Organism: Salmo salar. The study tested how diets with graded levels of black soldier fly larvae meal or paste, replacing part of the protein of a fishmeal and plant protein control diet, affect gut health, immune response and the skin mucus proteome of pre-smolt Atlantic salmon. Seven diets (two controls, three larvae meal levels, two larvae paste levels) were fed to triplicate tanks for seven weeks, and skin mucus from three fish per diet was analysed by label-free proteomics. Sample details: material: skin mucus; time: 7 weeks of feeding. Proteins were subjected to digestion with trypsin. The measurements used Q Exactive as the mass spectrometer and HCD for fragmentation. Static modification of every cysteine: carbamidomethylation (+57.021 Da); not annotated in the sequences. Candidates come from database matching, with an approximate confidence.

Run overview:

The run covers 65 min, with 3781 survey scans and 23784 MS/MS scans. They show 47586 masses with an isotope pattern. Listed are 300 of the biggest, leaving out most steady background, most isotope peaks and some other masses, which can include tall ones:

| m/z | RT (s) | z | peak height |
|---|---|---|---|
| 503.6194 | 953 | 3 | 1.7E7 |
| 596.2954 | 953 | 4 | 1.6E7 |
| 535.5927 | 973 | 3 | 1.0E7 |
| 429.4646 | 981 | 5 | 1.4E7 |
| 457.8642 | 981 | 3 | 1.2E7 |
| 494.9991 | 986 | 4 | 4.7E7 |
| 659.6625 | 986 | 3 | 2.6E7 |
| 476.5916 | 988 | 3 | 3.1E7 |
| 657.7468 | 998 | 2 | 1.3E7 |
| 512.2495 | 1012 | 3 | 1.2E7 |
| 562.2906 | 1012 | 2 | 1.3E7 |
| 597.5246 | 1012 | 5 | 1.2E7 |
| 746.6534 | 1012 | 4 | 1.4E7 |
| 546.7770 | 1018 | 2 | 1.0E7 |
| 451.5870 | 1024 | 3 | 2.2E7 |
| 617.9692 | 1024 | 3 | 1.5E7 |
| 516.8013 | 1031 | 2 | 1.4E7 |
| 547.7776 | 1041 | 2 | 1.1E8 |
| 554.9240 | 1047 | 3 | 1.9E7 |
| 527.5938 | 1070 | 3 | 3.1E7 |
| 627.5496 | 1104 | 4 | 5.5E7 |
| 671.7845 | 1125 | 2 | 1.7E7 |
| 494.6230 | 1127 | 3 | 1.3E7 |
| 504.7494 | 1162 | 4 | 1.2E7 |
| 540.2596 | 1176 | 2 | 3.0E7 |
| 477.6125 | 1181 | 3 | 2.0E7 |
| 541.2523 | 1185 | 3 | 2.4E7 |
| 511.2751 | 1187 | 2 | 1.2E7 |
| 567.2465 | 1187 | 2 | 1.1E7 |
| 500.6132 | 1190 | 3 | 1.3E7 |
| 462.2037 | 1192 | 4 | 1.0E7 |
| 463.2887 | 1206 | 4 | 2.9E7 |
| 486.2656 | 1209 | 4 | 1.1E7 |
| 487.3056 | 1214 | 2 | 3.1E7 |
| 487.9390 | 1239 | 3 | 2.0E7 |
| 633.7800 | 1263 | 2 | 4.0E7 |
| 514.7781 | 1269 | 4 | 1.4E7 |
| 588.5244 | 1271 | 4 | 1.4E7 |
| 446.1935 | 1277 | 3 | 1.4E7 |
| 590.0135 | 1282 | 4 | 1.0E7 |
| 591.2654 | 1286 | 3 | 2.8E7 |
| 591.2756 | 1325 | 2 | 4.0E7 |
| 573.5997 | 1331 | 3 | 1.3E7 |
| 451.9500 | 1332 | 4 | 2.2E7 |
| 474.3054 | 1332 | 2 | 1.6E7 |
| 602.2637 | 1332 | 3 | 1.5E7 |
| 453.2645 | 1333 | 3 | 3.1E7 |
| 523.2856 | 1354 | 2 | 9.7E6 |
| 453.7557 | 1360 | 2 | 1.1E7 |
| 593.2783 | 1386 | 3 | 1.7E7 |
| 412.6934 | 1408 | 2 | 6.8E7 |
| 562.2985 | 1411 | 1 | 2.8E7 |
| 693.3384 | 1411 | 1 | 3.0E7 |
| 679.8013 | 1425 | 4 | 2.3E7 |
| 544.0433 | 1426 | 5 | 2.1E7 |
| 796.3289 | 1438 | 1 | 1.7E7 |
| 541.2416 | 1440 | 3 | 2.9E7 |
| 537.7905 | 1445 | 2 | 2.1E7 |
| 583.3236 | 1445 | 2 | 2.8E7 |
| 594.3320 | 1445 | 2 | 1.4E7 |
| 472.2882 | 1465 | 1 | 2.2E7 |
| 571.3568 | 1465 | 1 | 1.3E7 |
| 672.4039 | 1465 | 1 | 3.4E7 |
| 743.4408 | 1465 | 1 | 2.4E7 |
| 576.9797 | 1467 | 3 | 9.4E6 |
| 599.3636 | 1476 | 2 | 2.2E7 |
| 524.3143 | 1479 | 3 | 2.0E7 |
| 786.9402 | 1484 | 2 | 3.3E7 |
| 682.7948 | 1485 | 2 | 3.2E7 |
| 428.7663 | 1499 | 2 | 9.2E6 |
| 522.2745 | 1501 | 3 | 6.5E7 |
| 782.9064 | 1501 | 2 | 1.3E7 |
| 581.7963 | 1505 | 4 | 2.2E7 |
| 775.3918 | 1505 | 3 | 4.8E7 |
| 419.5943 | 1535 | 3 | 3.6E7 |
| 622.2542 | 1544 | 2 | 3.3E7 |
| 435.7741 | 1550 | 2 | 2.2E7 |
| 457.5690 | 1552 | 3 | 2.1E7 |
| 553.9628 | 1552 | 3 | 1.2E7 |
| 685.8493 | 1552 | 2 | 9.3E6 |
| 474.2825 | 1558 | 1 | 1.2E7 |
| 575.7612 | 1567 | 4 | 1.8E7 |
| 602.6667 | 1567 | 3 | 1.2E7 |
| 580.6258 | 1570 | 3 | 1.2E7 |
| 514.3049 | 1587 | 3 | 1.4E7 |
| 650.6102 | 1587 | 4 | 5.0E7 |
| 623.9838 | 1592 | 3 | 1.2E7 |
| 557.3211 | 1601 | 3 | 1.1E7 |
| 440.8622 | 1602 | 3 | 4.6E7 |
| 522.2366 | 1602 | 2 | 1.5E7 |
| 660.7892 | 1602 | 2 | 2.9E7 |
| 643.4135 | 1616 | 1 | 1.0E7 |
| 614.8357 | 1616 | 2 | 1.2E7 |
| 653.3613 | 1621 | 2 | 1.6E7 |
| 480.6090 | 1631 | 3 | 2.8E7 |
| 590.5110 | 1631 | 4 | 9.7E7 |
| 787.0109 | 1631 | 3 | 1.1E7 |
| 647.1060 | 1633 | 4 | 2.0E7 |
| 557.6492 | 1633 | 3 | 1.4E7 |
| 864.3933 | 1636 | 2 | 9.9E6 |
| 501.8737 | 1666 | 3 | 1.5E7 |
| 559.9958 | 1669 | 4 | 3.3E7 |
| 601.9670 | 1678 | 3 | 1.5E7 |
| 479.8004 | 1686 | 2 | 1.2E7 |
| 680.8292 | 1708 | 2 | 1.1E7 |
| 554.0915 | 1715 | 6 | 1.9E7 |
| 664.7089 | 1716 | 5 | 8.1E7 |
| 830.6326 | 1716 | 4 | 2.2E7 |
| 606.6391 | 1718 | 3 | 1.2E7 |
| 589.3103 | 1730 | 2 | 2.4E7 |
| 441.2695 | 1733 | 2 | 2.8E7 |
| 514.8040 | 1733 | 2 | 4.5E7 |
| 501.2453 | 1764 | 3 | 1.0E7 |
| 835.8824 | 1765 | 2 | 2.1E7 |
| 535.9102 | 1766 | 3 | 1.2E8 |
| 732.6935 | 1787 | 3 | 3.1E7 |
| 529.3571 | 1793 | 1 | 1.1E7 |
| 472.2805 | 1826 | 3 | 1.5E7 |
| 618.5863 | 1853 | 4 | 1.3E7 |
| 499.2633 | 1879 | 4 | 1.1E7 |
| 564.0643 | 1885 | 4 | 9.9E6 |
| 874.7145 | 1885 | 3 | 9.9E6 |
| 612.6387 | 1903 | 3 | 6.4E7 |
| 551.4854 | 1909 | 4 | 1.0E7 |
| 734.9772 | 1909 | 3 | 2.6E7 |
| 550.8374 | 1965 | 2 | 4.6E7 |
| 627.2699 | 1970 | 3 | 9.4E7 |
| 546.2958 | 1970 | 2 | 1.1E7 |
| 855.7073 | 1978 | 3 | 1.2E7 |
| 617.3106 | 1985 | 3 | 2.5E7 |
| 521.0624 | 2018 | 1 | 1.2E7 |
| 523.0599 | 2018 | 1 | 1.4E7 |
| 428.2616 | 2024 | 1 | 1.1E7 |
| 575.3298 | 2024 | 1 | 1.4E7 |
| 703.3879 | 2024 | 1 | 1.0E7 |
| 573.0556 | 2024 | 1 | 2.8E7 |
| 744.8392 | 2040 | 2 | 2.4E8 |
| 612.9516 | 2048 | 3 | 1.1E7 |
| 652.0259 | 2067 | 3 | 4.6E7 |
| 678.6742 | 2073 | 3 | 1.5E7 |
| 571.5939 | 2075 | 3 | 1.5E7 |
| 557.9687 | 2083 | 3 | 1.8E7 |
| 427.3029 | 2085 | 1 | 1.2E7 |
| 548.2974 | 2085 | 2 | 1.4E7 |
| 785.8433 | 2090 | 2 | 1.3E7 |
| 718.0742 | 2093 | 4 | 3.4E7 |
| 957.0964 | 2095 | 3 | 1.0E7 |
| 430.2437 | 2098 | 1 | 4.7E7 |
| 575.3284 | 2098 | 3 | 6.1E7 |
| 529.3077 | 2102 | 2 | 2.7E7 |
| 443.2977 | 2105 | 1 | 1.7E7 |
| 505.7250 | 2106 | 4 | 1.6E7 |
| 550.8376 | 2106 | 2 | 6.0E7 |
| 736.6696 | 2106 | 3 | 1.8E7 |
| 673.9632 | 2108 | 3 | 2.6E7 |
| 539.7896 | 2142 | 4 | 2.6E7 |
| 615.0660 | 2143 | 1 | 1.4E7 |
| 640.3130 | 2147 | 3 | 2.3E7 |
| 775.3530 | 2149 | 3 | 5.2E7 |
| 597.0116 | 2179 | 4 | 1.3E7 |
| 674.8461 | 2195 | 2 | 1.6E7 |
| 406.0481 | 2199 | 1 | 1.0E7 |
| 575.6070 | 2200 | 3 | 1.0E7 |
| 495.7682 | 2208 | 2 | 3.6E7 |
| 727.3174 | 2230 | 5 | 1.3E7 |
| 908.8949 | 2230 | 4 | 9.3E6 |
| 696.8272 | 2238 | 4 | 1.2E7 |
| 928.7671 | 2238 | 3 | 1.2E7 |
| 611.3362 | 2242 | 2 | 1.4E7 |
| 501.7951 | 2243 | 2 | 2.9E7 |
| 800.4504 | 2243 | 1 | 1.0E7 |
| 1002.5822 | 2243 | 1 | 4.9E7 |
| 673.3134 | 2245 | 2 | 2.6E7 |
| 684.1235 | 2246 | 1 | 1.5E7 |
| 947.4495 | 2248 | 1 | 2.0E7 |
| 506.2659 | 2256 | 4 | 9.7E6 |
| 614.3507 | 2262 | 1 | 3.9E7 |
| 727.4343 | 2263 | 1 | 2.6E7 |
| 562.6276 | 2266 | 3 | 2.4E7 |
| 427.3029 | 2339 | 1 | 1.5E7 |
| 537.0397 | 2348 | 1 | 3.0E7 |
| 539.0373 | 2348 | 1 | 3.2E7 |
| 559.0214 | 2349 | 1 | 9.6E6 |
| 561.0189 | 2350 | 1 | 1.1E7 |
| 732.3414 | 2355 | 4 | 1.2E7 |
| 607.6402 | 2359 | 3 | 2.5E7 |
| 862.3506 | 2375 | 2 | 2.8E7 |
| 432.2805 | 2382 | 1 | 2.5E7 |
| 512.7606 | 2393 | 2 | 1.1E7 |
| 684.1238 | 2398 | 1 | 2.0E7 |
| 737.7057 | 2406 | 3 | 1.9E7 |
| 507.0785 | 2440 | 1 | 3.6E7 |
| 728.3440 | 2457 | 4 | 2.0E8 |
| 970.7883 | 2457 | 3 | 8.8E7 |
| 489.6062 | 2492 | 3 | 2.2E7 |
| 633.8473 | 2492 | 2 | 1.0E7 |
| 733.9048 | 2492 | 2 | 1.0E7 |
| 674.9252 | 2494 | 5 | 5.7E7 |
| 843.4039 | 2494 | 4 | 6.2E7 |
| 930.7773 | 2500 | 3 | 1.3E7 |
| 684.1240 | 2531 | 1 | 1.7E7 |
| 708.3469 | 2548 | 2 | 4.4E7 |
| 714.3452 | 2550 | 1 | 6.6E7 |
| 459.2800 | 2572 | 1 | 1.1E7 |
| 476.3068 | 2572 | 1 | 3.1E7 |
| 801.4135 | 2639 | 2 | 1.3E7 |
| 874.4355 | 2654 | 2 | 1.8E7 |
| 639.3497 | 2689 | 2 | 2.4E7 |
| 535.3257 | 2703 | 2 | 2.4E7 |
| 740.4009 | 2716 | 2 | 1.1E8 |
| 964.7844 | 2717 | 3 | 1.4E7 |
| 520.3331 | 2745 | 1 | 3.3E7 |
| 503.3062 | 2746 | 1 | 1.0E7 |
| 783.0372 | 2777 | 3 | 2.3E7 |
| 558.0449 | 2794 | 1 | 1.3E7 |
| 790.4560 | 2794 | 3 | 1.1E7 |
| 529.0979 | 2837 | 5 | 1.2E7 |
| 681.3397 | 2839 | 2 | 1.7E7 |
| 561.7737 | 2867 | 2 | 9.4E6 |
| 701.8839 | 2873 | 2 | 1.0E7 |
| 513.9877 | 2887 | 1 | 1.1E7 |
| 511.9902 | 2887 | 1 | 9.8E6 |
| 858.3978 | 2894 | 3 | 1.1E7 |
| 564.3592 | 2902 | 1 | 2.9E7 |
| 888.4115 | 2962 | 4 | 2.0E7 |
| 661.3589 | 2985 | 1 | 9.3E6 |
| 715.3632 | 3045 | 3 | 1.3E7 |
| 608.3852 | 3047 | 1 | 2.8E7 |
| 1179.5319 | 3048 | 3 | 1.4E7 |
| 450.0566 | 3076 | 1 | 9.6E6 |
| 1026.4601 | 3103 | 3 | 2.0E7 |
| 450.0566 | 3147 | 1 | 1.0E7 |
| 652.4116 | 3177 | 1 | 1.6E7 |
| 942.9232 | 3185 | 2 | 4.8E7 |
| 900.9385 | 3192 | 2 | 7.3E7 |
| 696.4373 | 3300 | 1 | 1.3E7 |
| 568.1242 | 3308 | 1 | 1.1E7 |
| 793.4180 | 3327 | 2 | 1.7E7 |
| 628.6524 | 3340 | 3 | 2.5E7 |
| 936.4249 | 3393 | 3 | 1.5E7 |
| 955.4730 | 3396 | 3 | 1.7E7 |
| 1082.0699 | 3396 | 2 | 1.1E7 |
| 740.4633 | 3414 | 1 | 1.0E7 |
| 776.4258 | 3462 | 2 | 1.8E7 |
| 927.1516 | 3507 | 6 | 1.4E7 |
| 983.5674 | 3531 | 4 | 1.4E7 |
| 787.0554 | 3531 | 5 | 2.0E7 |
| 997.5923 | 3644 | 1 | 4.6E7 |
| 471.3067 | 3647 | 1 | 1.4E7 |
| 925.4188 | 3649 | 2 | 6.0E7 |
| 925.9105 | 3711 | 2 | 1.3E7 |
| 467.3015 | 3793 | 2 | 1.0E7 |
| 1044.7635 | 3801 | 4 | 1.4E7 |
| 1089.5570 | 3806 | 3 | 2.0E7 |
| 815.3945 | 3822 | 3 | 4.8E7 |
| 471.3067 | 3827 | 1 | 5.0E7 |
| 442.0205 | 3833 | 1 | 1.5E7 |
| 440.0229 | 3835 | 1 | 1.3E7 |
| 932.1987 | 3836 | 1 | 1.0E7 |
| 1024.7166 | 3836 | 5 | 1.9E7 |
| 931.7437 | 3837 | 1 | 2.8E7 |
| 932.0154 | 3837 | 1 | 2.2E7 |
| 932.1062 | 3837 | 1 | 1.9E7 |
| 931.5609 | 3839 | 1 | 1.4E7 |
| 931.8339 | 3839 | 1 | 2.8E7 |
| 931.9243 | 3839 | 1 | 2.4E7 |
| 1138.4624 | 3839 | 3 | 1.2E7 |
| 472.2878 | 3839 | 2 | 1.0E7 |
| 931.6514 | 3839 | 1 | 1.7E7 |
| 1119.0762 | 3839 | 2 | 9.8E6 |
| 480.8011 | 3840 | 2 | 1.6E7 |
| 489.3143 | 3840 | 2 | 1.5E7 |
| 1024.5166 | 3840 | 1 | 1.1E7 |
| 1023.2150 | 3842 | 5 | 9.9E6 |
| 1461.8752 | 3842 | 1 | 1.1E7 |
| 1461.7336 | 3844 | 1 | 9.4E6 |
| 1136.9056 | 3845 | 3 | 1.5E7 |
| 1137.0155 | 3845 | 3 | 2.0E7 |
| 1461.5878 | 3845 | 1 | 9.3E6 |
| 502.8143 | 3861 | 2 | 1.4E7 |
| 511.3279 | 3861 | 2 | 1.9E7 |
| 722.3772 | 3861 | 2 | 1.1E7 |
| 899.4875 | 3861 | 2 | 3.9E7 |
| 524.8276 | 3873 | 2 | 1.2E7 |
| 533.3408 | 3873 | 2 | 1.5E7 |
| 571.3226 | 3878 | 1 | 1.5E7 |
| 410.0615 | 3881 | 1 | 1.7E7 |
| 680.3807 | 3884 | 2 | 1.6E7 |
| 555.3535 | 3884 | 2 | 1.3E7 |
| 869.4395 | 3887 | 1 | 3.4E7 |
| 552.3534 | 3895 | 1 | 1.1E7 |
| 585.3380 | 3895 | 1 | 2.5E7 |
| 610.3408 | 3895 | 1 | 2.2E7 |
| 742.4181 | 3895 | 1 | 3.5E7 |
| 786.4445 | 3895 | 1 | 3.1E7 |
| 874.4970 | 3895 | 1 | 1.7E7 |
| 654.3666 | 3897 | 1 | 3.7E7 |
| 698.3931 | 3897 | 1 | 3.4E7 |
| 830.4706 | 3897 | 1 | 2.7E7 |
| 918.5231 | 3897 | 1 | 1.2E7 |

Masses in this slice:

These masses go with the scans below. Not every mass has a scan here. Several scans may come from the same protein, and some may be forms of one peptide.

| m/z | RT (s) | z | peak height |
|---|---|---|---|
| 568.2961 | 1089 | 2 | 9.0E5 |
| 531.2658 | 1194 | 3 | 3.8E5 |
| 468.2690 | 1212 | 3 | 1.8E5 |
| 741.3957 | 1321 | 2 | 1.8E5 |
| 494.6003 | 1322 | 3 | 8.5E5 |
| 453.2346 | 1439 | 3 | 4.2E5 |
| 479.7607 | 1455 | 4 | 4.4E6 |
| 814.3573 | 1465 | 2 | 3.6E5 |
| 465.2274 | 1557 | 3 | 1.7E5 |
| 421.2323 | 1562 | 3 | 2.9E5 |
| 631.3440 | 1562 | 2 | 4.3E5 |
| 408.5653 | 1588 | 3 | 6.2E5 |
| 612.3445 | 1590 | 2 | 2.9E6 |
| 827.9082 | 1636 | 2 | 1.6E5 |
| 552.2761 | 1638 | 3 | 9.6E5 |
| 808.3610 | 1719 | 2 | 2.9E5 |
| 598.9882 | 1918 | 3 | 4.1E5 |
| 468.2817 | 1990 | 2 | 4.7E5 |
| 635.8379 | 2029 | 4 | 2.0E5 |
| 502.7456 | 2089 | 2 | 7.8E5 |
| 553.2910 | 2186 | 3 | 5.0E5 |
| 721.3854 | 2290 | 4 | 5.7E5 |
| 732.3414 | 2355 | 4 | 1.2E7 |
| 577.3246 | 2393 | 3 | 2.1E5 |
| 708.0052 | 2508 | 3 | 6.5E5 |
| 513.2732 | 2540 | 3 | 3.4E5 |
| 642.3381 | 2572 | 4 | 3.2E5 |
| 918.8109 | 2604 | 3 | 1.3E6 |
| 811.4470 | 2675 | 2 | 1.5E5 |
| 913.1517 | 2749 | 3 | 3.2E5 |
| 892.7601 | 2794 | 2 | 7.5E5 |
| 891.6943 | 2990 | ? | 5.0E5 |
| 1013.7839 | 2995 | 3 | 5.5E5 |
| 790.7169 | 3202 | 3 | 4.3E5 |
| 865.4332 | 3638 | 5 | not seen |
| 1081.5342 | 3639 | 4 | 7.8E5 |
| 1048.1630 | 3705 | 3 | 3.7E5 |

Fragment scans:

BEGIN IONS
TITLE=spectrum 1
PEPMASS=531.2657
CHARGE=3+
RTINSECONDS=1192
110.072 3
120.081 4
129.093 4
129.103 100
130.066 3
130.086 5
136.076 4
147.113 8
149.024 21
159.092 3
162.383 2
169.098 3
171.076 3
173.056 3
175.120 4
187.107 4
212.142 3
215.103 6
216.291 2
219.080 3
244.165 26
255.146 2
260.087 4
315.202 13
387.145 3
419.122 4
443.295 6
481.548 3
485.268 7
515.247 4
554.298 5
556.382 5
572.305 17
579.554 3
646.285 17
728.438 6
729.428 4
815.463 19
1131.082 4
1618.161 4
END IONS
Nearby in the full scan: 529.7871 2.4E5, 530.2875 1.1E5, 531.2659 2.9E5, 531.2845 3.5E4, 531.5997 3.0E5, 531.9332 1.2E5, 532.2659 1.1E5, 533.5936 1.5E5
Peak identities:
ion	m/z
y1 +K	147.113
y2 +P	244.165
y3 +A	315.202
y4 +K	443.295
y5 +L	556.382
y8 +SGD	815.463
b6	646.285
y1-H2O	129.103
y1-NH3	130.086
int(SGD)	260.087
Best hit: MKGDVDMSGDLKAPK [0.99]
From: LOW QUALITY PROTEIN: neuroblast differentiation-associated protein AHNAK (ahnak, A0ABM3FA94)

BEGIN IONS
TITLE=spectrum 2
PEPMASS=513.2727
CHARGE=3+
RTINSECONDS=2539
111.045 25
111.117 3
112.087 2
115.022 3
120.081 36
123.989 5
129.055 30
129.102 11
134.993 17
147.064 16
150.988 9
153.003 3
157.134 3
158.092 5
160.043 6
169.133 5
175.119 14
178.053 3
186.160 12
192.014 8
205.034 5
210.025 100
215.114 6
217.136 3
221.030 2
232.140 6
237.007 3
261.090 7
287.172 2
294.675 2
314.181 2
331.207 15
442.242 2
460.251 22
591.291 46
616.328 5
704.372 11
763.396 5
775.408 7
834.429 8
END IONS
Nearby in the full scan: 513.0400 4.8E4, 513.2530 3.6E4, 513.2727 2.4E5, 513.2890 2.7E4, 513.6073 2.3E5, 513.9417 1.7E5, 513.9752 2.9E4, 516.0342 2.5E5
Peak identities:
ion	m/z
y1 +R	175.119
y2 +G	232.140
y3 +V	331.207
y4 +E	460.251
y5 +M	591.291
y6 +I	704.372
y7 +A	775.408
b3 +TGK	287.172
b6 +ESL	616.328
b7 +F	763.396
b8 +A	834.429
y1-NH3	158.092
y2-NH3	215.114
y3-NH3	314.181
y4-H2O	442.242
int(ME)	261.090
imm. R-NH3	112.087
imm. F	120.081
Best hit: TGKESLFAIMEVGR [0.99]
From: Alpha-2-HS-glycoprotein 2 (ahsg2, A0A1S3R078)

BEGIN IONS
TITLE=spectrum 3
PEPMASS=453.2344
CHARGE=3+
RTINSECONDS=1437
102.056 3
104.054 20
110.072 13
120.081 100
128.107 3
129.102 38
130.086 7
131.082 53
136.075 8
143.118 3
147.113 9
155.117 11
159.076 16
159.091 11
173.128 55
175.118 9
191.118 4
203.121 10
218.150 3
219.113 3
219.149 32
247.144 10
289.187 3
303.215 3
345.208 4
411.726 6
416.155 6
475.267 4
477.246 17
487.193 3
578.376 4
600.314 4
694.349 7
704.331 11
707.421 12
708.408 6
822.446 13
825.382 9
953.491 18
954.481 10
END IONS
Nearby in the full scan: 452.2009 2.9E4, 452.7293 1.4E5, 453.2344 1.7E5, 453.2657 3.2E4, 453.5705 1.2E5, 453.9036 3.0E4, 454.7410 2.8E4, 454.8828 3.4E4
Peak identities:
ion	m/z
y1 +K	147.113
y2 +R	303.215
y4 +FK	578.376
y5 +E	707.421
y6 +D	822.446
y6(2+)	411.726
y7 +M	953.491
y7(2+)	477.246
y9(2+) +FV	600.314
b2 +SA	159.076
y1-H2O	129.102
y1-NH3	130.086
y5-H2O(2+)	345.208
a2	131.082
int(AF-CO)	191.118
int(AF)	219.113
int(FV-CO)	219.149
int(FV)	247.144
imm. E	102.056
imm. M	104.054
imm. F	120.081
Best hit: SAFVMDEFKRK [0.99]
From: Elongation factor 1-gamma (EF1G, B9EMD4)

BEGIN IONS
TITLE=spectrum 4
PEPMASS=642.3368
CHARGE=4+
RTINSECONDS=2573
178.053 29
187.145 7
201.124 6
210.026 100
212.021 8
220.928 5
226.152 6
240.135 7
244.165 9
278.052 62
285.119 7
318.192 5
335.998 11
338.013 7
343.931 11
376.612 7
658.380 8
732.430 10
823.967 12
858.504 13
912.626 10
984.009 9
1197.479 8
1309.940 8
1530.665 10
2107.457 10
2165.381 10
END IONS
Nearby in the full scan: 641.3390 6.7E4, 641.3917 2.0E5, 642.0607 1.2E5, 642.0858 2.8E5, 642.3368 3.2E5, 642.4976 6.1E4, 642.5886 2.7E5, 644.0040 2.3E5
Peak identities:
ion	m/z
y2 +PK	244.165
y7	858.504
y11(2+)	658.380
y14(2+) +PSF	823.967
b2 +LS	201.124
b3-H2O	240.135
Best hit: LSGGTLDMGSPSFSIEKPEIKFPK at M+1 [0.60]
From: LOW QUALITY PROTEIN: neuroblast differentiation-associated protein AHNAK (ahnak, A0ABM3FA94), if the peptide is right

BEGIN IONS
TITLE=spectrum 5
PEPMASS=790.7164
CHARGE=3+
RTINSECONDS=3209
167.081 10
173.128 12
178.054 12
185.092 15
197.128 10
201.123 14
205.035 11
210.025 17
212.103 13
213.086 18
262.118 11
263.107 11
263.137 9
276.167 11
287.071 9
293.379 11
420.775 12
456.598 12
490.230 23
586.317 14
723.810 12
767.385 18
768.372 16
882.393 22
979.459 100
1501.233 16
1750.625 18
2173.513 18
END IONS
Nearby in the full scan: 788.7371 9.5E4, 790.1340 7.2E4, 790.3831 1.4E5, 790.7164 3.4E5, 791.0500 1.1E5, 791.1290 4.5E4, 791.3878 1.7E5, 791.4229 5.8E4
Peak identities:
ion	m/z
y6	767.385
y7 +D	882.393
y8 +P	979.459
y8(2+)	490.230
b2 +FK	276.167
Best hit: FKMPSISGPNISMPDMDFNLK at M+1 [0.60]
From: LOW QUALITY PROTEIN: neuroblast differentiation-associated protein AHNAK (ahnak, A0ABM3FA94), if the peptide is right

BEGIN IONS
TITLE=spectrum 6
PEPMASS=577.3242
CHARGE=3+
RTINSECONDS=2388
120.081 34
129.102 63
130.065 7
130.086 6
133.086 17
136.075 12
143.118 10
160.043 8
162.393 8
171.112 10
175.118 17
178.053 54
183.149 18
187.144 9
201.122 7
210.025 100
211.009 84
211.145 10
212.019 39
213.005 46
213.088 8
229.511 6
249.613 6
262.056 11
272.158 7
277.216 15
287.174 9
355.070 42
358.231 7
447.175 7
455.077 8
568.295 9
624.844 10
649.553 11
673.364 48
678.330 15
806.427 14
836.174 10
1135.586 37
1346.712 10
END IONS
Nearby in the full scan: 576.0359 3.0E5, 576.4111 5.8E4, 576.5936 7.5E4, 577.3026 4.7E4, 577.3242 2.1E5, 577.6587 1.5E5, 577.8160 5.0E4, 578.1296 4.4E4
Peak identities:
ion	m/z
y1 +R	175.118
y5	678.330
y6 +K	806.427
y9 +SEL	1135.586
y9(2+)	568.295
y10(2+) +L	624.844
y11(2+) +P	673.364
b2 +LG	171.112
a2	143.118
int(GIT)	272.158
imm. F	120.081
Best hit: LGITPLSELKQNFNR [0.99]
From: Tumor protein D53 isoform X1 (tpd52l1, A0A1S3S767)

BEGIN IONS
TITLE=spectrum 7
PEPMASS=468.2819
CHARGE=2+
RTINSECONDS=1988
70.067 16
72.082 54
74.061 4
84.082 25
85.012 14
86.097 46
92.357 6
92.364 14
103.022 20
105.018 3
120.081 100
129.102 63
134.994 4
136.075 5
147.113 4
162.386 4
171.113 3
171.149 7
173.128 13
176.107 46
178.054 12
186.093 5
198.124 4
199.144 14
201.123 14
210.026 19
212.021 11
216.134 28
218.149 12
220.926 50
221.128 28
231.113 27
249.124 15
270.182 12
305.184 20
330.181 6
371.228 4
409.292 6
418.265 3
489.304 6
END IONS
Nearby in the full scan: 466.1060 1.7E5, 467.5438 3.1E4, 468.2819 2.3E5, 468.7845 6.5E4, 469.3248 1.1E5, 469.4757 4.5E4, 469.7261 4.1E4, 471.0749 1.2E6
Peak identities:
ion	m/z
y2 +KA	218.149
y3 +S	305.184
y4 +L	418.265
y5 +A	489.304
b2 +FT	249.124
y2-NH3	201.123
b2-H2O	231.113
b3-H2O	330.181
a2	221.128
int(VA)	171.113
int(VV-CO)	171.149
int(SK-H2O)	198.124
int(VV)	199.144
int(SK)	216.134
int(VVA)	270.182
int(TVVA)	371.228
imm. V	72.082
imm. T	74.061
imm. K-NH3	84.082
imm. L/I	86.097
imm. F	120.081
Best hit: FTVVALSKA [0.90]
From: Ubiquitin carboxyl-terminal hydrolase (UCHL3, B9EPR5)

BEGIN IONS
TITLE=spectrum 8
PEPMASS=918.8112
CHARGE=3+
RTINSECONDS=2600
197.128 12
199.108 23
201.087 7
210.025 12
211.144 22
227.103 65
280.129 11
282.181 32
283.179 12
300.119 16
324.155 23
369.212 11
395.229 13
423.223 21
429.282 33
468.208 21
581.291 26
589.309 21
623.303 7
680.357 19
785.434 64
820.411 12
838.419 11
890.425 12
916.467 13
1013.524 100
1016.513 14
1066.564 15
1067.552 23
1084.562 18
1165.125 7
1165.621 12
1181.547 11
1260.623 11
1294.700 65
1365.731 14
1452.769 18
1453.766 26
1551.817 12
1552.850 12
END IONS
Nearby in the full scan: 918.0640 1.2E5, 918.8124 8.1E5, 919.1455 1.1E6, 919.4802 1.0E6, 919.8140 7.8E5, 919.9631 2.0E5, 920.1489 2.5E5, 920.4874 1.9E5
Peak identities:
ion	m/z
y4	429.282
y5 +C	589.309
y7 +PV	785.434
y8 +M	916.467
y9 +P	1013.524
y10 +A	1084.562
y12 +PL	1294.700
y13 +A	1365.731
y14 +S	1452.769
y21(2+)	1066.564
b2 +EA	201.087
b6	623.303
b3-H2O	280.129
int(PV)	197.128
int(PE-CO)	199.108
int(PL)	211.144
int(PE)	227.103
int(PAI)	282.181
int(PDS)	300.119
int(PEP)	324.155
int(SPAI)	369.212
int(PEPV)	423.223
int(PDSPA)	468.208
int(PDSPAI)	581.291
y14 iso1	1453.766
Best hit: EAPEPVPDSPAIVSAPLAPMPVCPGKK [0.90]
From: Alpha-2-HS-glycoprotein 2 (ahsg2, A0A1S3R078)

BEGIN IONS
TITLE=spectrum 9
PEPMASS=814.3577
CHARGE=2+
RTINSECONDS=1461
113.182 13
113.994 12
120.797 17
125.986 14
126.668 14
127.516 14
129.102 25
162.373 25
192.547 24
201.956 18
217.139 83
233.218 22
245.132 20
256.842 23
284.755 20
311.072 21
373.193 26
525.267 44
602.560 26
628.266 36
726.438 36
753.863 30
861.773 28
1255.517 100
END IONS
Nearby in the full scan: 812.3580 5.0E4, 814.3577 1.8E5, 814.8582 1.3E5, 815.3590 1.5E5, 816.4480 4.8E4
Peak identities:
ion	m/z
y12	1255.517
y12(2+)	628.266
b2 +ML	245.132
b3 +Q	373.193
a2	217.139
int(PPSDK)	525.267
Best hit: MLQPCGPPSDKPDDA [0.60]
From: Splicing factor 3B subunit 5 (SF3B5, B9ELX9), if the peptide is right

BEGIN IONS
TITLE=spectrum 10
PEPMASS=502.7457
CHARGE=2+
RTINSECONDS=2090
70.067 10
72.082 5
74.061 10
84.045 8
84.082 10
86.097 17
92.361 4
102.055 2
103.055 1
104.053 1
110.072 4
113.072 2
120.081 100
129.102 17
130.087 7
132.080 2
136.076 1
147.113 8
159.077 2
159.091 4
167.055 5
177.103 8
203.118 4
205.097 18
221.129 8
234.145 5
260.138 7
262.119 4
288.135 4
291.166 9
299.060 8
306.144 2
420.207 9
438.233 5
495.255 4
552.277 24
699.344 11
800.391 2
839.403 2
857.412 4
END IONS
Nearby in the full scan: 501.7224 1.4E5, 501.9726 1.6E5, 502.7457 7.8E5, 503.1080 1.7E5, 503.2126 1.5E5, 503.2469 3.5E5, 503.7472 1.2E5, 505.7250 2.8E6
Peak identities:
ion	m/z
y1 +K	147.113
y2 +S	234.145
y3 +G	291.166
y4 +F	438.233
y5 +G	495.255
y6 +G	552.277
y7 +F	699.344
y8 +T	800.391
y9 +G	857.412
b2 +FG	205.097
b3 +T	306.144
y1-H2O	129.102
y1-NH3	130.087
y9-H2O	839.403
y9-H2O(2+)	420.207
b3-H2O	288.135
a2	177.103
int(GT)	159.077
int(FGG)	262.119
imm. K-NH3	84.082
imm. F	120.081
Best hit: FGTFGGFGSK [0.99]
From: LOW QUALITY PROTEIN: neuroblast differentiation-associated protein AHNAK (ahnak, A0ABM3FA94)

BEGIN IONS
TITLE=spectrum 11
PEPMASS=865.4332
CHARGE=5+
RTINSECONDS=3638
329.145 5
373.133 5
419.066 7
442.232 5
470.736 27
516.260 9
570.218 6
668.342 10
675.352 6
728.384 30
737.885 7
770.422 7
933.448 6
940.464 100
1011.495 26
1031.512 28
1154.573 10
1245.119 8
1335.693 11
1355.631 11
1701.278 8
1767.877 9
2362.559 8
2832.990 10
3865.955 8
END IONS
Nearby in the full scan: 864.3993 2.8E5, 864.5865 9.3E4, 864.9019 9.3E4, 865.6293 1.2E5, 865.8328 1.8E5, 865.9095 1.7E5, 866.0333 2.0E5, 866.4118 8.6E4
Peak identities:
ion	m/z
y6	728.384
y8 +PD	940.464
y8(2+)	470.736
y9 +A	1011.495
y12 +PNL	1335.693
y12(2+)	668.342
y22(2+)	1245.119
b7	675.352
b10 +VQE	1031.512
b10(2+)	516.260
int(AQE)	329.145
int(QED)	373.133
int(QELA)	442.232
Best hit: AFAADKAVQELAQEDFVMLNLIHETSDPNLAPDGHYVPR at M+1 [0.60]
From: Anterior gradient protein 3 homolog (AGR3, B5X704), if the peptide is right

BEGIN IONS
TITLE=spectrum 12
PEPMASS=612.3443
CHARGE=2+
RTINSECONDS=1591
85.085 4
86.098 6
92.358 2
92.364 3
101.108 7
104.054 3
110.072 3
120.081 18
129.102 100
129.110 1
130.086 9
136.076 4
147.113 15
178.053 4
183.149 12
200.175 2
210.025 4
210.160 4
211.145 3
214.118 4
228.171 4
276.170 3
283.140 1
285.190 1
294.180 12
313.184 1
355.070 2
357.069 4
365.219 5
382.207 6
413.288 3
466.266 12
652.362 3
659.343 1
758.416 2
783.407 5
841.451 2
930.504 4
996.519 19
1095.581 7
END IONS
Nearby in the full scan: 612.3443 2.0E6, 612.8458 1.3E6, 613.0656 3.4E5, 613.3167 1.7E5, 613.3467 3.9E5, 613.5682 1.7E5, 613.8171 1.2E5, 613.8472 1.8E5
Peak identities:
ion	m/z
y1 +K	147.113
y2 +F	294.180
y3 +A	365.219
y4 +T	466.266
y6 +SV	652.362
y7 +M	783.407
y10 +GGV	996.519
y11 +V	1095.581
b2 +KV	228.171
b3 +G	285.190
b7	659.343
b8 +V	758.416
b10 +TA	930.504
y1-H2O	129.102
y1-NH3	130.086
y2-H2O	276.170
b2-H2O	210.160
b2-NH3	211.145
b9-H2O	841.451
a1	101.108
a2	200.175
int(VGG)	214.118
int(VGGV)	313.184
imm. M	104.054
imm. F	120.081
Best hit: KVGGVMSVTAFK [0.99]
From: Alpha-2-HS-glycoprotein 2 (ahsg2, A0A1S3R078)

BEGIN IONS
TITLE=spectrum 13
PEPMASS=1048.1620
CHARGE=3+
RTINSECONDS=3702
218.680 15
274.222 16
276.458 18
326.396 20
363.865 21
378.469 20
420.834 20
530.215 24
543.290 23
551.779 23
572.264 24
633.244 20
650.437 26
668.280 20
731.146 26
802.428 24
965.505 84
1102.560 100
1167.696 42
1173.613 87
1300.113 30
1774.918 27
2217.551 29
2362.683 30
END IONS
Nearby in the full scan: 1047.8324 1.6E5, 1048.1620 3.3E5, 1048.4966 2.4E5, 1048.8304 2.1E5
Peak identities:
ion	m/z
y7	802.428
y8 +Y	965.505
y9 +H	1102.560
y9(2+)	551.779
y10 +A	1173.613
y23(2+)	1300.113
b5	543.290
Best hit: VPAFQGDDGFCLFESNAIAHYLSNEALR at M+1 [0.60]
From: Elongation factor 1-gamma (EF1G, B9EMD4), if the peptide is right

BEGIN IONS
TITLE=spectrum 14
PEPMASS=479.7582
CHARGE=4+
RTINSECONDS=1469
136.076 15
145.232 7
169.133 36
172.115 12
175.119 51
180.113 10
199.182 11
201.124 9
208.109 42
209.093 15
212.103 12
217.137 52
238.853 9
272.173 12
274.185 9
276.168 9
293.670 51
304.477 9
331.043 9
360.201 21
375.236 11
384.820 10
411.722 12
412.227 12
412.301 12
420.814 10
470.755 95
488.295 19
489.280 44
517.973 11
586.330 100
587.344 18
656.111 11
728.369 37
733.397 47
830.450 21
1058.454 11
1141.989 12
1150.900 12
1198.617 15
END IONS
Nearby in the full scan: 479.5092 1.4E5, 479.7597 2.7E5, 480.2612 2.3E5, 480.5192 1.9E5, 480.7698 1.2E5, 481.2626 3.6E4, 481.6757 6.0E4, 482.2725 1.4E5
Peak identities:
ion	m/z
y1 +R	175.119
y2 +T	276.168
y3 +V	375.236
y4 +N	489.280
y5 +P	586.330
y5(2+)	293.670
y6 +F	733.397
y7 +P	830.450
b8-NH3(2+)	470.755
int(VT)	201.124
int(PN)	212.103
Best hit: QVLEPSFRQPFPNVTR at M+1 [0.75] or Q(deam)VLEPSFRQPFPNVTR [0.05] or QVLEPSFRQ(deam)PFPNVTR [0.05]
From: Elongation factor 1-gamma (EF1G, B9EMD4)

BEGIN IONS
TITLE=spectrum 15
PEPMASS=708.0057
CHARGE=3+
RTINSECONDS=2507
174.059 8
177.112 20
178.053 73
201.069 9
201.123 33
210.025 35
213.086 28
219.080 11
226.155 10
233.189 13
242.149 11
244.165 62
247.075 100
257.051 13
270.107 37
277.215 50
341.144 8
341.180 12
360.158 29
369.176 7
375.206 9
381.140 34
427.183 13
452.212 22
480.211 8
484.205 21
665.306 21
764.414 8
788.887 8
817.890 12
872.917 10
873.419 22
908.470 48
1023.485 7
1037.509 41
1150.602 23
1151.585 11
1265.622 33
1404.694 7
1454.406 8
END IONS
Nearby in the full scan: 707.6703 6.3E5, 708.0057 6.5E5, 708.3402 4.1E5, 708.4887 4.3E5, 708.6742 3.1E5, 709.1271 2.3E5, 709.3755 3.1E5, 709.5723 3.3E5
Peak identities:
ion	m/z
y2 +PK	244.165
y3 +M	375.206
y7	764.414
y9 +GS	908.470
y10 +E	1037.509
y11 +I	1150.602
y12 +D	1265.622
y15(2+) +PDV	788.887
b2 +MD	247.075
b3 +I	360.158
y2-H2O	226.155
y17-NH3(2+)	872.917
a2	219.080
int(PD)	213.086
int(IQ)	242.149
int(GPD)	270.107
int(GPDV)	369.176
int(PDVD)	427.183
y17-NH3(2+) iso1	873.419
Best hit: MDIQGPDVDIEGSGGFKMPK at M+1 [0.99]
From: LOW QUALITY PROTEIN: neuroblast differentiation-associated protein AHNAK (ahnak, A0ABM3FA94)

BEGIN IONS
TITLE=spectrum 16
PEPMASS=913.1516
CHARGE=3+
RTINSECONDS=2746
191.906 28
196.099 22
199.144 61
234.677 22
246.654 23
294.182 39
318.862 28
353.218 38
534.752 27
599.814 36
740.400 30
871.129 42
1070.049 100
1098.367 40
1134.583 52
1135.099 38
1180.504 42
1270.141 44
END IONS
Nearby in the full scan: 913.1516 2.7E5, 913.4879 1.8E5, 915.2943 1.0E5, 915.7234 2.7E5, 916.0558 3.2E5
Peak identities: none
Best hit: none found

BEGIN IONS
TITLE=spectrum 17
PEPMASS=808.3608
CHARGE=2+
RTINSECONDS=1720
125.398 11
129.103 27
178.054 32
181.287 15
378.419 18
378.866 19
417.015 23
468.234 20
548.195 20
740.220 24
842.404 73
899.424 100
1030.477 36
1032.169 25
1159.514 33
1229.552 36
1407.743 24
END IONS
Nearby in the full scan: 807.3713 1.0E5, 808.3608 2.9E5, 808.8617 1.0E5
Peak identities:
ion	m/z
y8	842.404
y9 +G	899.424
y10 +M	1030.477
y12 +AQ	1229.552
Best hit: SGGGQAQMGPMGPMGPR [0.90]
From: Collagen, type I, alpha 1b isoform X1 (col1a1b, A0A1S3Q7E3)

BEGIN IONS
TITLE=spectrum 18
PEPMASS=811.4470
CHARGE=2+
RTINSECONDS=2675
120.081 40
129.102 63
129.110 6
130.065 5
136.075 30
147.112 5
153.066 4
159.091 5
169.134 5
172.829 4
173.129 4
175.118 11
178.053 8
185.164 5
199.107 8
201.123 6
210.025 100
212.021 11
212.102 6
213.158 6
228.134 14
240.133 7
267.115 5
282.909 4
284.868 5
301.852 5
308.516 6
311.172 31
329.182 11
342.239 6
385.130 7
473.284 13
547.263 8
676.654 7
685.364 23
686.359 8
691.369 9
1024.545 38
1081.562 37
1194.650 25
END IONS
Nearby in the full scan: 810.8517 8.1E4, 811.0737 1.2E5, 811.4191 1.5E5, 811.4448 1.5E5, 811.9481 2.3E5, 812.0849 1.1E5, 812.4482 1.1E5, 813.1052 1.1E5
Peak identities:
ion	m/z
y1 +R	175.118
y4 +QLG	473.284
y6 +PD	685.364
y9 +PIE	1024.545
y10 +G	1081.562
y11 +L	1194.650
b2 +VQ	228.134
b3 +T	329.182
b3-H2O	311.172
Best hit: VQTVLGPIEPDQLGR [0.99]
From: N-acetyltaurine hydrolase (pter, B5X4Y9)

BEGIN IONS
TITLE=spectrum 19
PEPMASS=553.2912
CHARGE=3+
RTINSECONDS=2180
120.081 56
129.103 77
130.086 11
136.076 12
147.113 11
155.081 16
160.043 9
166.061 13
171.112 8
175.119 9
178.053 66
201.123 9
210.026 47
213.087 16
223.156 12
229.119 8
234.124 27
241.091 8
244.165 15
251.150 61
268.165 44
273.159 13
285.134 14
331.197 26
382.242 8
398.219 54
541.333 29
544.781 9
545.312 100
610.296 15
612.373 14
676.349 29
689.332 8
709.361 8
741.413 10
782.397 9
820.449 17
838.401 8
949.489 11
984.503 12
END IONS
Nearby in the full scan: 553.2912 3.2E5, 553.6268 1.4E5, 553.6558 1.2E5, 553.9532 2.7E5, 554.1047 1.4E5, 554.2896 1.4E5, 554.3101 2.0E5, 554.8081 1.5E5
Peak identities:
ion	m/z
y1 +K	147.113
y2 +P	244.165
y3 +S	331.197
y7	820.449
y8 +E	949.489
b2 +LH	251.150
b3 +F	398.219
b5 +PD	610.296
b6 +V	709.361
b7 +E	838.401
y1-H2O	129.103
y1-NH3	130.086
y5-NH3	541.333
a2	223.156
imm. F	120.081
Best hit: LHFPDVEFDVKSPK [0.99]
From: LOW QUALITY PROTEIN: neuroblast differentiation-associated protein AHNAK (ahnak, A0ABM3FA94)

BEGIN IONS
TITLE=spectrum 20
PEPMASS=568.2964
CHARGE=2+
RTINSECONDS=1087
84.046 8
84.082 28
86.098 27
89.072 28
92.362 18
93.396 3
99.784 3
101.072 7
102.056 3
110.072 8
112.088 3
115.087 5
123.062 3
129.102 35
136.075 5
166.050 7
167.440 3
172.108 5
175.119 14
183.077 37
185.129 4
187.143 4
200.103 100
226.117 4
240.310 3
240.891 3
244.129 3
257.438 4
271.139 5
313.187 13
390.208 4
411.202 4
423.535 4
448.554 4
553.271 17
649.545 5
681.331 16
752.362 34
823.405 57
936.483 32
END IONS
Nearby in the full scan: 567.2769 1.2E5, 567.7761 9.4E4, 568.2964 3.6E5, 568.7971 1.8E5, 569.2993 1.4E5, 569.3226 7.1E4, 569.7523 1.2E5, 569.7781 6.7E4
Peak identities:
ion	m/z
y1 +R	175.119
y4 +SGA	390.208
y5 +Y	553.271
y6 +Q	681.331
y7 +A	752.362
y8 +A	823.405
y9 +I	936.483
b2 +AQ	200.103
b3 +I	313.187
b2-NH3	183.077
a2	172.108
int(IA)	185.129
int(AAQ)	271.139
imm. Q-NH3	84.046
imm. L/I	86.098
imm. Q	101.072
imm. R-NH3	112.088
imm. Y	136.075
Best hit: AQIAAQYSGAR [0.99]
From: Elongation factor 1-gamma (EF1G, B9EMD4)

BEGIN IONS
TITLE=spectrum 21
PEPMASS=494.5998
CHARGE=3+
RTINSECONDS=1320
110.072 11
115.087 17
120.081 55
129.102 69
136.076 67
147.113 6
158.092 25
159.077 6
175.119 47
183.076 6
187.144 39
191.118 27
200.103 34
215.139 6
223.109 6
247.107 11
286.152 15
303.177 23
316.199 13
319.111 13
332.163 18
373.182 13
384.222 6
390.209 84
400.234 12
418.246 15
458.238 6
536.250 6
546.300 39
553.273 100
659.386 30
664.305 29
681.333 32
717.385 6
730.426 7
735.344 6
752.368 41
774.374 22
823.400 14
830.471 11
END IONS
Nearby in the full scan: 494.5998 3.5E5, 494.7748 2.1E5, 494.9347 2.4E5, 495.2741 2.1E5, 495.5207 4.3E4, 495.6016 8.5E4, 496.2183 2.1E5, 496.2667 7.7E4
Compared with scan 20, this peptide measures about 346.20 Da heavier. Recurring here: scan 20's y1, y4, y5, y6, y7 and y8. Moved by the same mass: scan 20's b2 to 546.300 (b5 here), b3 to 659.386 (b6 here).
Peak identities:
ion	m/z
y1 +R	175.119
y3 +GA	303.177
y4 +S	390.209
y5 +Y	553.273
y6 +Q	681.333
y7 +A	752.368
y8 +A	823.400
b4	418.246
b5 +Q	546.300
b6 +I	659.386
b7 +A	730.426
y1-NH3	158.092
y3-NH3	286.152
y4-NH3	373.182
y5-NH3	536.250
y6-NH3	664.305
y6-H2O(2+)	332.163
y7-NH3	735.344
b4-H2O	400.234
a2	191.118
int(AQ)	200.103
int(AQIA)	384.222
imm. F	120.081
imm. Y	136.076
Best hit: AFKAQIAAQYSGAR [0.99]
From: Elongation factor 1-gamma (EF1G, B9EMD4)

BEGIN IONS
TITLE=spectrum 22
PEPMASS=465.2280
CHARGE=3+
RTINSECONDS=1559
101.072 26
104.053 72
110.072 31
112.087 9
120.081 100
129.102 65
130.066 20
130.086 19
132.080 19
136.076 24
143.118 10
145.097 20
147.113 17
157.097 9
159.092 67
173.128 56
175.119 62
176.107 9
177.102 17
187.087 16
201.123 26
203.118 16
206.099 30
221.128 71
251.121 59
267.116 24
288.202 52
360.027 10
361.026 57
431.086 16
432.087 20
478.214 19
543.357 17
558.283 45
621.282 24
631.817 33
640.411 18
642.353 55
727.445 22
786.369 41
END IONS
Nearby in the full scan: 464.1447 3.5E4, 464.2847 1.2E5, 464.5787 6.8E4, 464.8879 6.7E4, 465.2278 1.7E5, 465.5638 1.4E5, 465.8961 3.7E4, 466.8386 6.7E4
Peak identities:
ion	m/z
y1 +R	175.119
y2 +L	288.202
y5 +PQE	642.353
y9(2+)	558.283
y10(2+) +F	631.817
a2	251.121
imm. Q	101.072
imm. M	104.053
imm. R-NH3	112.087
imm. F	120.081
Best hit: MFMARDPQELR [0.98]
From: Ubiquitin carboxyl-terminal hydrolase (UCHL3, B9EPR5)

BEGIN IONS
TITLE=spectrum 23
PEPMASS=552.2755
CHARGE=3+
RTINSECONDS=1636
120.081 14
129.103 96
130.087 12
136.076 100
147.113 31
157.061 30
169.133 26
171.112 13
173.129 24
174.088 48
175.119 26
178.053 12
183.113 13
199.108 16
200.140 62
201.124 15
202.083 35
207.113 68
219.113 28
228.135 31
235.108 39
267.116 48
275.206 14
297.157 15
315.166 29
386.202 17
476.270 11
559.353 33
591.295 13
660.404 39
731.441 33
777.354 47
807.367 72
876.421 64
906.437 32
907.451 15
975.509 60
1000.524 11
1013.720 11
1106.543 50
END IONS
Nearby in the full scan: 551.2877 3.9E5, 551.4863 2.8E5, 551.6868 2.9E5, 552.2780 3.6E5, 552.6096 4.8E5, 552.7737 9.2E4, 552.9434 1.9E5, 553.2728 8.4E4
Peak identities:
ion	m/z
y1 +K	147.113
y2 +K	275.206
y5 +GNL	559.353
y6 +T	660.404
y7 +A	731.441
y9 +DE	975.509
y10 +M	1106.543
b2 +NS	202.083
b3 +I	315.166
b4 +A	386.202
y1-H2O	129.103
y1-NH3	130.087
b3-H2O	297.157
a2	174.088
imm. Y	136.076
Best hit: NSIAYMDEATGNLKK [0.99]
From: Collagen, type I, alpha 1b isoform X1 (col1a1b, A0A1S3Q7E3)

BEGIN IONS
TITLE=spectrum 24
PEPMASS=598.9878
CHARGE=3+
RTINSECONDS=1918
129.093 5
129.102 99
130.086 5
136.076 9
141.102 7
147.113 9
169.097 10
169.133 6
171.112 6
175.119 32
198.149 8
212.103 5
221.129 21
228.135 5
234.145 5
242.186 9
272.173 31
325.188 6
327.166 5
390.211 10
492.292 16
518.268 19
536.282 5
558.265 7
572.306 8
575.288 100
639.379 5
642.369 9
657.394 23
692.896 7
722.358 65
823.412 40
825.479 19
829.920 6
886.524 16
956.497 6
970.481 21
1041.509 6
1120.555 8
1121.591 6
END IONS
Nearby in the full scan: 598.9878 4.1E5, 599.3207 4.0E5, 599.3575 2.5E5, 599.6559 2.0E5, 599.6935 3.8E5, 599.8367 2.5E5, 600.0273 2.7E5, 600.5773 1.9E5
Peak identities:
ion	m/z
y1 +R	175.119
y3 +TN	390.211
y4 +Q	518.268
y5 +G	575.288
y6 +F	722.358
y7 +T	823.412
y8 +F	970.481
y9 +A	1041.509
b2 +LK	242.186
b7	657.394
b9 +PA	825.479
y5-NH3	558.265
y10-H2O	1120.555
b7-H2O	639.379
int(AP-CO)	141.102
int(AP)	169.097
int(VA)	171.112
int(SAPA)	327.166
Best hit: LKVASSAPAFTFGQTNR [0.98]
From: Elongation factor 1-gamma (EF1G, B9EMD4)

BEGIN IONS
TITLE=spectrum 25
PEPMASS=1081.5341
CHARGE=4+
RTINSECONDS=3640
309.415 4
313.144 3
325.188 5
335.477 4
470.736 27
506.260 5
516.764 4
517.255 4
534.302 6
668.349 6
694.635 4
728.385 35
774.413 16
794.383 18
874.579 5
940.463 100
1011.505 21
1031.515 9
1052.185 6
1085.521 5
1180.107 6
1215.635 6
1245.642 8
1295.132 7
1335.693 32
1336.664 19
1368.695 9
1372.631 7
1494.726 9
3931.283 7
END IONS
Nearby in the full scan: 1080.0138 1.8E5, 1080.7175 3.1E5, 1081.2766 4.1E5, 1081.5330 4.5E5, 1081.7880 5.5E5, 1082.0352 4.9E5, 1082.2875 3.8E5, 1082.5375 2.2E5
Peak identities:
ion	m/z
y4	534.302
y6 +GH	728.385
y8 +PD	940.463
y8(2+)	470.736
y9 +A	1011.505
y9(2+)	506.260
y12 +PNL	1335.693
y12(2+)	668.349
y21(2+)	1180.107
y23(2+) +VM	1295.132
y24(2+) +F	1368.695
b8	774.413
b10 +QE	1031.515
b12 +LA	1215.635
b15(2+) +QED	794.383
b27(2+)	1494.726
int(PNL)	325.188
Best hit: AFAADKAVQELAQEDFVMLN(deam)LIHETSDPNLAPDGHYVPR [0.40] or AFAADKAVQELAQEDFVMLNLIHETSDPNLAPDGHYVPR at M+1 [0.40]
From: Anterior gradient protein 3 homolog (AGR3, B5X704), if the peptide is right

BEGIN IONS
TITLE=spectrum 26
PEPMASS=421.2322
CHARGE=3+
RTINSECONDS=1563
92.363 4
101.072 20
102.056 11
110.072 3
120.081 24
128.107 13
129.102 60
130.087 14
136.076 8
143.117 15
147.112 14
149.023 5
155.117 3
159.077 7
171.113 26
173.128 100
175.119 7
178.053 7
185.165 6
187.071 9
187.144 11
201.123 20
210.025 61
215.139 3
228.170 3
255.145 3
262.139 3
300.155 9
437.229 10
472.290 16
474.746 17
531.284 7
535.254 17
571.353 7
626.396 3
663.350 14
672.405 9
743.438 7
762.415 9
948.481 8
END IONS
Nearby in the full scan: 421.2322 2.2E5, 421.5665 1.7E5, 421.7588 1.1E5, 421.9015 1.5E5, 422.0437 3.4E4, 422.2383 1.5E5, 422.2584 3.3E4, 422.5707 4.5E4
Peak identities:
ion	m/z
y1 +K	147.112
y2 +D	262.139
y4 +LC	535.254
y5 +K	663.350
y6 +V	762.415
y8 +GE	948.481
y8(2+)	474.746
y9(2+) +L	531.284
b2 +TV	201.123
y1-H2O	129.102
y1-NH3	130.087
y7-H2O(2+)	437.229
a2	173.128
int(LGE)	300.155
imm. E	102.056
Best hit: TVLGEVKLCDK [0.99]
From: Elongation factor 1-gamma (EF1G, B9EMD4)
Likely also present: VATVSLPR/2 at m/z 421.76, with b2 171.113, y1 175.119, y4 472.290, y5 571.353, y6 672.405, y7 743.438

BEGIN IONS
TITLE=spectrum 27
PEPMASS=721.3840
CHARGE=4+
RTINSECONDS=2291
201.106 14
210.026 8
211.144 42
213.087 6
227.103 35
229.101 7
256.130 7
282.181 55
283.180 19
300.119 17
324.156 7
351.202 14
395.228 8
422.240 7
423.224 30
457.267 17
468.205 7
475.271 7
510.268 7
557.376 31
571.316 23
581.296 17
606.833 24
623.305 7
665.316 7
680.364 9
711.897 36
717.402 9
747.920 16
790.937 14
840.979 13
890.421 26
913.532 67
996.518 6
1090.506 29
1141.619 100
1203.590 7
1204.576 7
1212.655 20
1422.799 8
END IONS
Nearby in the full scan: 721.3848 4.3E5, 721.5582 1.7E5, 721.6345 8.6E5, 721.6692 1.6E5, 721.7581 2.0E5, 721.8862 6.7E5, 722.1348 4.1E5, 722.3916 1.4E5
Compared with scan 8, this peptide measures about 128.10 Da heavier. The peaks in common include scan 8's b6. Shifted by that mass: scan 8's y4 to 557.376 (y5 here), y5 to 717.402 (y6 here), y7 to 913.532 (y8 here), y9 to 1141.619 (y10 here), y10 to 1212.655 (y11 here).
Peak identities:
ion	m/z
y5	557.376
y6 +C	717.402
y8 +PV	913.532
y8(2+)	457.267
y10 +PM	1141.619
y10(2+)	571.316
y11 +A	1212.655
y11(2+)	606.833
y13 +PL	1422.799
y13(2+)	711.897
y15(2+) +SA	790.937
b6	623.305
b11	1090.506
b12 +I	1203.590
int(PM-CO)	201.106
int(PL)	211.144
int(PD)	213.087
int(PE)	227.103
int(PM)	229.101
int(SPA)	256.130
int(PAI)	282.181
int(PDS)	300.119
int(PEP)	324.156
int(PEPV)	423.224
int(PDSPA)	468.205
int(PDSPAI)	581.296
Best hit: EAPEPVPDSPAIVSAPLAPMPVCPGKKK [0.90]
From: Alpha-2-HS-glycoprotein 2 (ahsg2, A0A1S3R078)

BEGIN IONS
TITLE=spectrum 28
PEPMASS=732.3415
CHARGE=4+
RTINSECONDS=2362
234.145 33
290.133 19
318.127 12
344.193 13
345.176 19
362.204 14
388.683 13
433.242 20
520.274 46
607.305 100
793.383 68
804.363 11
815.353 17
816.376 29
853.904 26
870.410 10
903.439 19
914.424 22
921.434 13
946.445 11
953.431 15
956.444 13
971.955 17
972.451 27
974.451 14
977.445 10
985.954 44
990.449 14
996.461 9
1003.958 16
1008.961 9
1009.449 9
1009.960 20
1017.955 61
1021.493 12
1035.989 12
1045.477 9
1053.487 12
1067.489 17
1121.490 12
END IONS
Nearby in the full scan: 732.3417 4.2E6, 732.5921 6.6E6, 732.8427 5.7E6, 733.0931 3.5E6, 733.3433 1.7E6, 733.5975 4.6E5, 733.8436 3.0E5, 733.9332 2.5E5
Peak identities:
ion	m/z
y10	816.376
y19(2+)	903.439
y21(2+) +GE	996.461
y32(3+)	956.444
b13	990.449
y11-NH3	946.445
y22-H2O(2+)	1035.989
b13-H2O	972.451
Best hit: GEPGGAGGVGPPGERGMPGMRGFPGSDGAAGGK at M+2 [0.25]
From: Collagen, type I, alpha 1b isoform X1 (col1a1b, A0A1S3Q7E3), if the peptide is right

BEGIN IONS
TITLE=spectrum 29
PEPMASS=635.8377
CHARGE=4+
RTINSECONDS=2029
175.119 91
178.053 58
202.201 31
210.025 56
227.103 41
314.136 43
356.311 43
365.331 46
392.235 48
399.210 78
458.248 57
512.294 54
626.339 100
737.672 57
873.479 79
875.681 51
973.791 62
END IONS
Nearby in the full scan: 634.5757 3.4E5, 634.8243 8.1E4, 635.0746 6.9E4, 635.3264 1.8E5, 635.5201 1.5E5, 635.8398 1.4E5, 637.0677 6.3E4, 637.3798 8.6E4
Peak identities:
ion	m/z
y1 +R	175.119
y3 +SH	399.210
y4 +I	512.294
y5 +N	626.339
int(SPE)	314.136
Best hit: FKGPTFGIKSPEVEGPELNISHR at M+1 [0.60]
From: LOW QUALITY PROTEIN: neuroblast differentiation-associated protein AHNAK (ahnak, A0ABM3FA94), if the peptide is right

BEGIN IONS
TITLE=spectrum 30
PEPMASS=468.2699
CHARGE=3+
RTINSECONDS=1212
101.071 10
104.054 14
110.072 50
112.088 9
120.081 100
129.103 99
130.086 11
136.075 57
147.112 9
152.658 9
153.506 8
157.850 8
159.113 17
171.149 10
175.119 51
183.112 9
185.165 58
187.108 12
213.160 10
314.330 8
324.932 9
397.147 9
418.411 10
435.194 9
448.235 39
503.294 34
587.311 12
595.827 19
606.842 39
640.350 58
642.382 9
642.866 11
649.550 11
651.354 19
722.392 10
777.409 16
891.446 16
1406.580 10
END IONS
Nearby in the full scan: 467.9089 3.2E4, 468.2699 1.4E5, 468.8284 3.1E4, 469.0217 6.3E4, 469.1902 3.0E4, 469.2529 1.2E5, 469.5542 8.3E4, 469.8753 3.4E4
Peak identities:
ion	m/z
y1 +R	175.119
y4 +LNT	503.294
y5 +H	640.350
y6 +H	777.409
y7 +N	891.446
y10(2+) +SVL	595.827
b2 +VL	213.160
y10-NH3(2+)	587.311
a2	185.165
imm. H	110.072
imm. R-NH3	112.088
Best hit: VLSVLNHHLNTR [0.99]
From: Elongation factor 1-gamma (EF1G, B9EMD4)

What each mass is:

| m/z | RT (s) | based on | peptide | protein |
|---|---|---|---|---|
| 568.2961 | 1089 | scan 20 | AQIAAQYSGAR | EF1G |
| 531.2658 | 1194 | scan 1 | MKGDVDMSGDLKAPK | ahnak |
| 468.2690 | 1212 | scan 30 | VLSVLNHHLNTR | EF1G |
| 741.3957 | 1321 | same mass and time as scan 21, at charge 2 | AFKAQIAAQYSGAR | EF1G |
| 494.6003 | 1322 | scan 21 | AFKAQIAAQYSGAR | EF1G |
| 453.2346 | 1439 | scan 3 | SAFVMDEFKRK | EF1G |
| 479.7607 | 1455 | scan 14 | QVLEPSFRQPFPNVTR at M+1 (uncertain) | EF1G |
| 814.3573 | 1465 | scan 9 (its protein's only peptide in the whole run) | MLQPCGPPSDKPDDA (uncertain) | SF3B5, if the peptide is right (rests on one peptide) |
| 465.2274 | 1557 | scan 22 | MFMARDPQELR | UCHL3 |
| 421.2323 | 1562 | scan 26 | TVLGEVKLCDK | EF1G |
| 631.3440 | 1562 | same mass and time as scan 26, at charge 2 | TVLGEVKLCDK | EF1G |
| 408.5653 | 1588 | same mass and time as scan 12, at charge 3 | KVGGVMSVTAFK | ahsg2 |
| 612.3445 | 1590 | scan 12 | KVGGVMSVTAFK | ahsg2 |
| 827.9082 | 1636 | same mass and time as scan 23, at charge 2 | NSIAYMDEATGNLKK | col1a1b |
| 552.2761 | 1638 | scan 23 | NSIAYMDEATGNLKK | col1a1b |
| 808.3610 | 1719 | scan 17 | SGGGQAQMGPMGPMGPR | col1a1b |
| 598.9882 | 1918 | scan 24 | LKVASSAPAFTFGQTNR | EF1G |
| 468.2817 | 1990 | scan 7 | FTVVALSKA | UCHL3 |
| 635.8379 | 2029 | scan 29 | FKGPTFGIKSPEVEGPELNISHR at M+1 (uncertain) | ahnak, if the peptide is right |
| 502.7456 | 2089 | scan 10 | FGTFGGFGSK | ahnak |
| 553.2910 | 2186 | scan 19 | LHFPDVEFDVKSPK | ahnak |
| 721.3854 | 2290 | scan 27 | EAPEPVPDSPAIVSAPLAPMPVCPGKKK | ahsg2 |
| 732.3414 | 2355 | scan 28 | GEPGGAGGVGPPGERGMPGMRGFPGSDGAAGGK at M+2 (only a guess) | col1a1b, if the peptide is right |
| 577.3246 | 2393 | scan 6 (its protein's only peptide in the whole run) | LGITPLSELKQNFNR | tpd52l1 (rests on one peptide) |
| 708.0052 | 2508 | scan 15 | MDIQGPDVDIEGSGGFKMPK at M+1 | ahnak |
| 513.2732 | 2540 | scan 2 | TGKESLFAIMEVGR | ahsg2 |
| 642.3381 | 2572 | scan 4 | LSGGTLDMGSPSFSIEKPEIKFPK at M+1 (uncertain) | ahnak, if the peptide is right |
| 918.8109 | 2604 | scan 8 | EAPEPVPDSPAIVSAPLAPMPVCPGKK | ahsg2 |
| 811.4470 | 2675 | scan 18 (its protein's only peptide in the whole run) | VQTVLGPIEPDQLGR | pter (rests on one peptide) |
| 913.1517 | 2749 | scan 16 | unassigned | - |
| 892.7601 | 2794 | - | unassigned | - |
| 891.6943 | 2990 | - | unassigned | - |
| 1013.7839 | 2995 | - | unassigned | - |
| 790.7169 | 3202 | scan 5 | FKMPSISGPNISMPDMDFNLK at M+1 (uncertain) | ahnak, if the peptide is right |
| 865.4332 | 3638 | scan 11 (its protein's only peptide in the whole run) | AFAADKAVQELAQEDFVMLNLIHETSDPNLAPDGHYVPR at M+1 (uncertain) | AGR3, if the peptide is right (rests on one peptide) |
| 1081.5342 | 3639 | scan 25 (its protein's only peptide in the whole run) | AFAADKAVQELAQEDFVMLN(deam)LIHETSDPNLAPDGHYVPR (only a guess) | AGR3, if the peptide is right (rests on one peptide) |
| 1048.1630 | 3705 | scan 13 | VPAFQGDDGFCLFESNAIAHYLSNEALR at M+1 (uncertain) | EF1G, if the peptide is right |

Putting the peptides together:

- Scans 1, 10, 15 and 19: 4 peptides of LOW QUALITY PROTEIN: neuroblast differentiation-associated protein AHNAK (ahnak, A0ABM3FA94). These scans cover residues 4016-4030, 4142-4161, 5953-5966 and 6268-6277 of its 6336 residues. Scans 4, 5 and 29 may belong here too.
- Scans 2, 8, 12 and 27: 4 peptides of Alpha-2-HS-glycoprotein 2 (ahsg2, A0A1S3R078). These scans cover residues 119-130, 170-183 and 349-376 of its 378 residues.
- Scans 3, 14, 20, 21, 24, 26 and 30: 7 peptides of Elongation factor 1-gamma (EF1G, B9EMD4). These scans cover residues 15-45, 138-149, 174-189, 202-212 and 294-304 of its 445 residues. Scan 13 may belong here too.
- Scans 7 and 22: 2 peptides of Ubiquitin carboxyl-terminal hydrolase (UCHL3, B9EPR5). These scans cover residues 211-230 of its 230 residues.
- Scans 17 and 23: 2 peptides of Collagen, type I, alpha 1b isoform X1 (col1a1b, A0A1S3Q7E3). These scans cover residues 159-175 and 1363-1377 of its 1455 residues. Scan 28 may belong here too.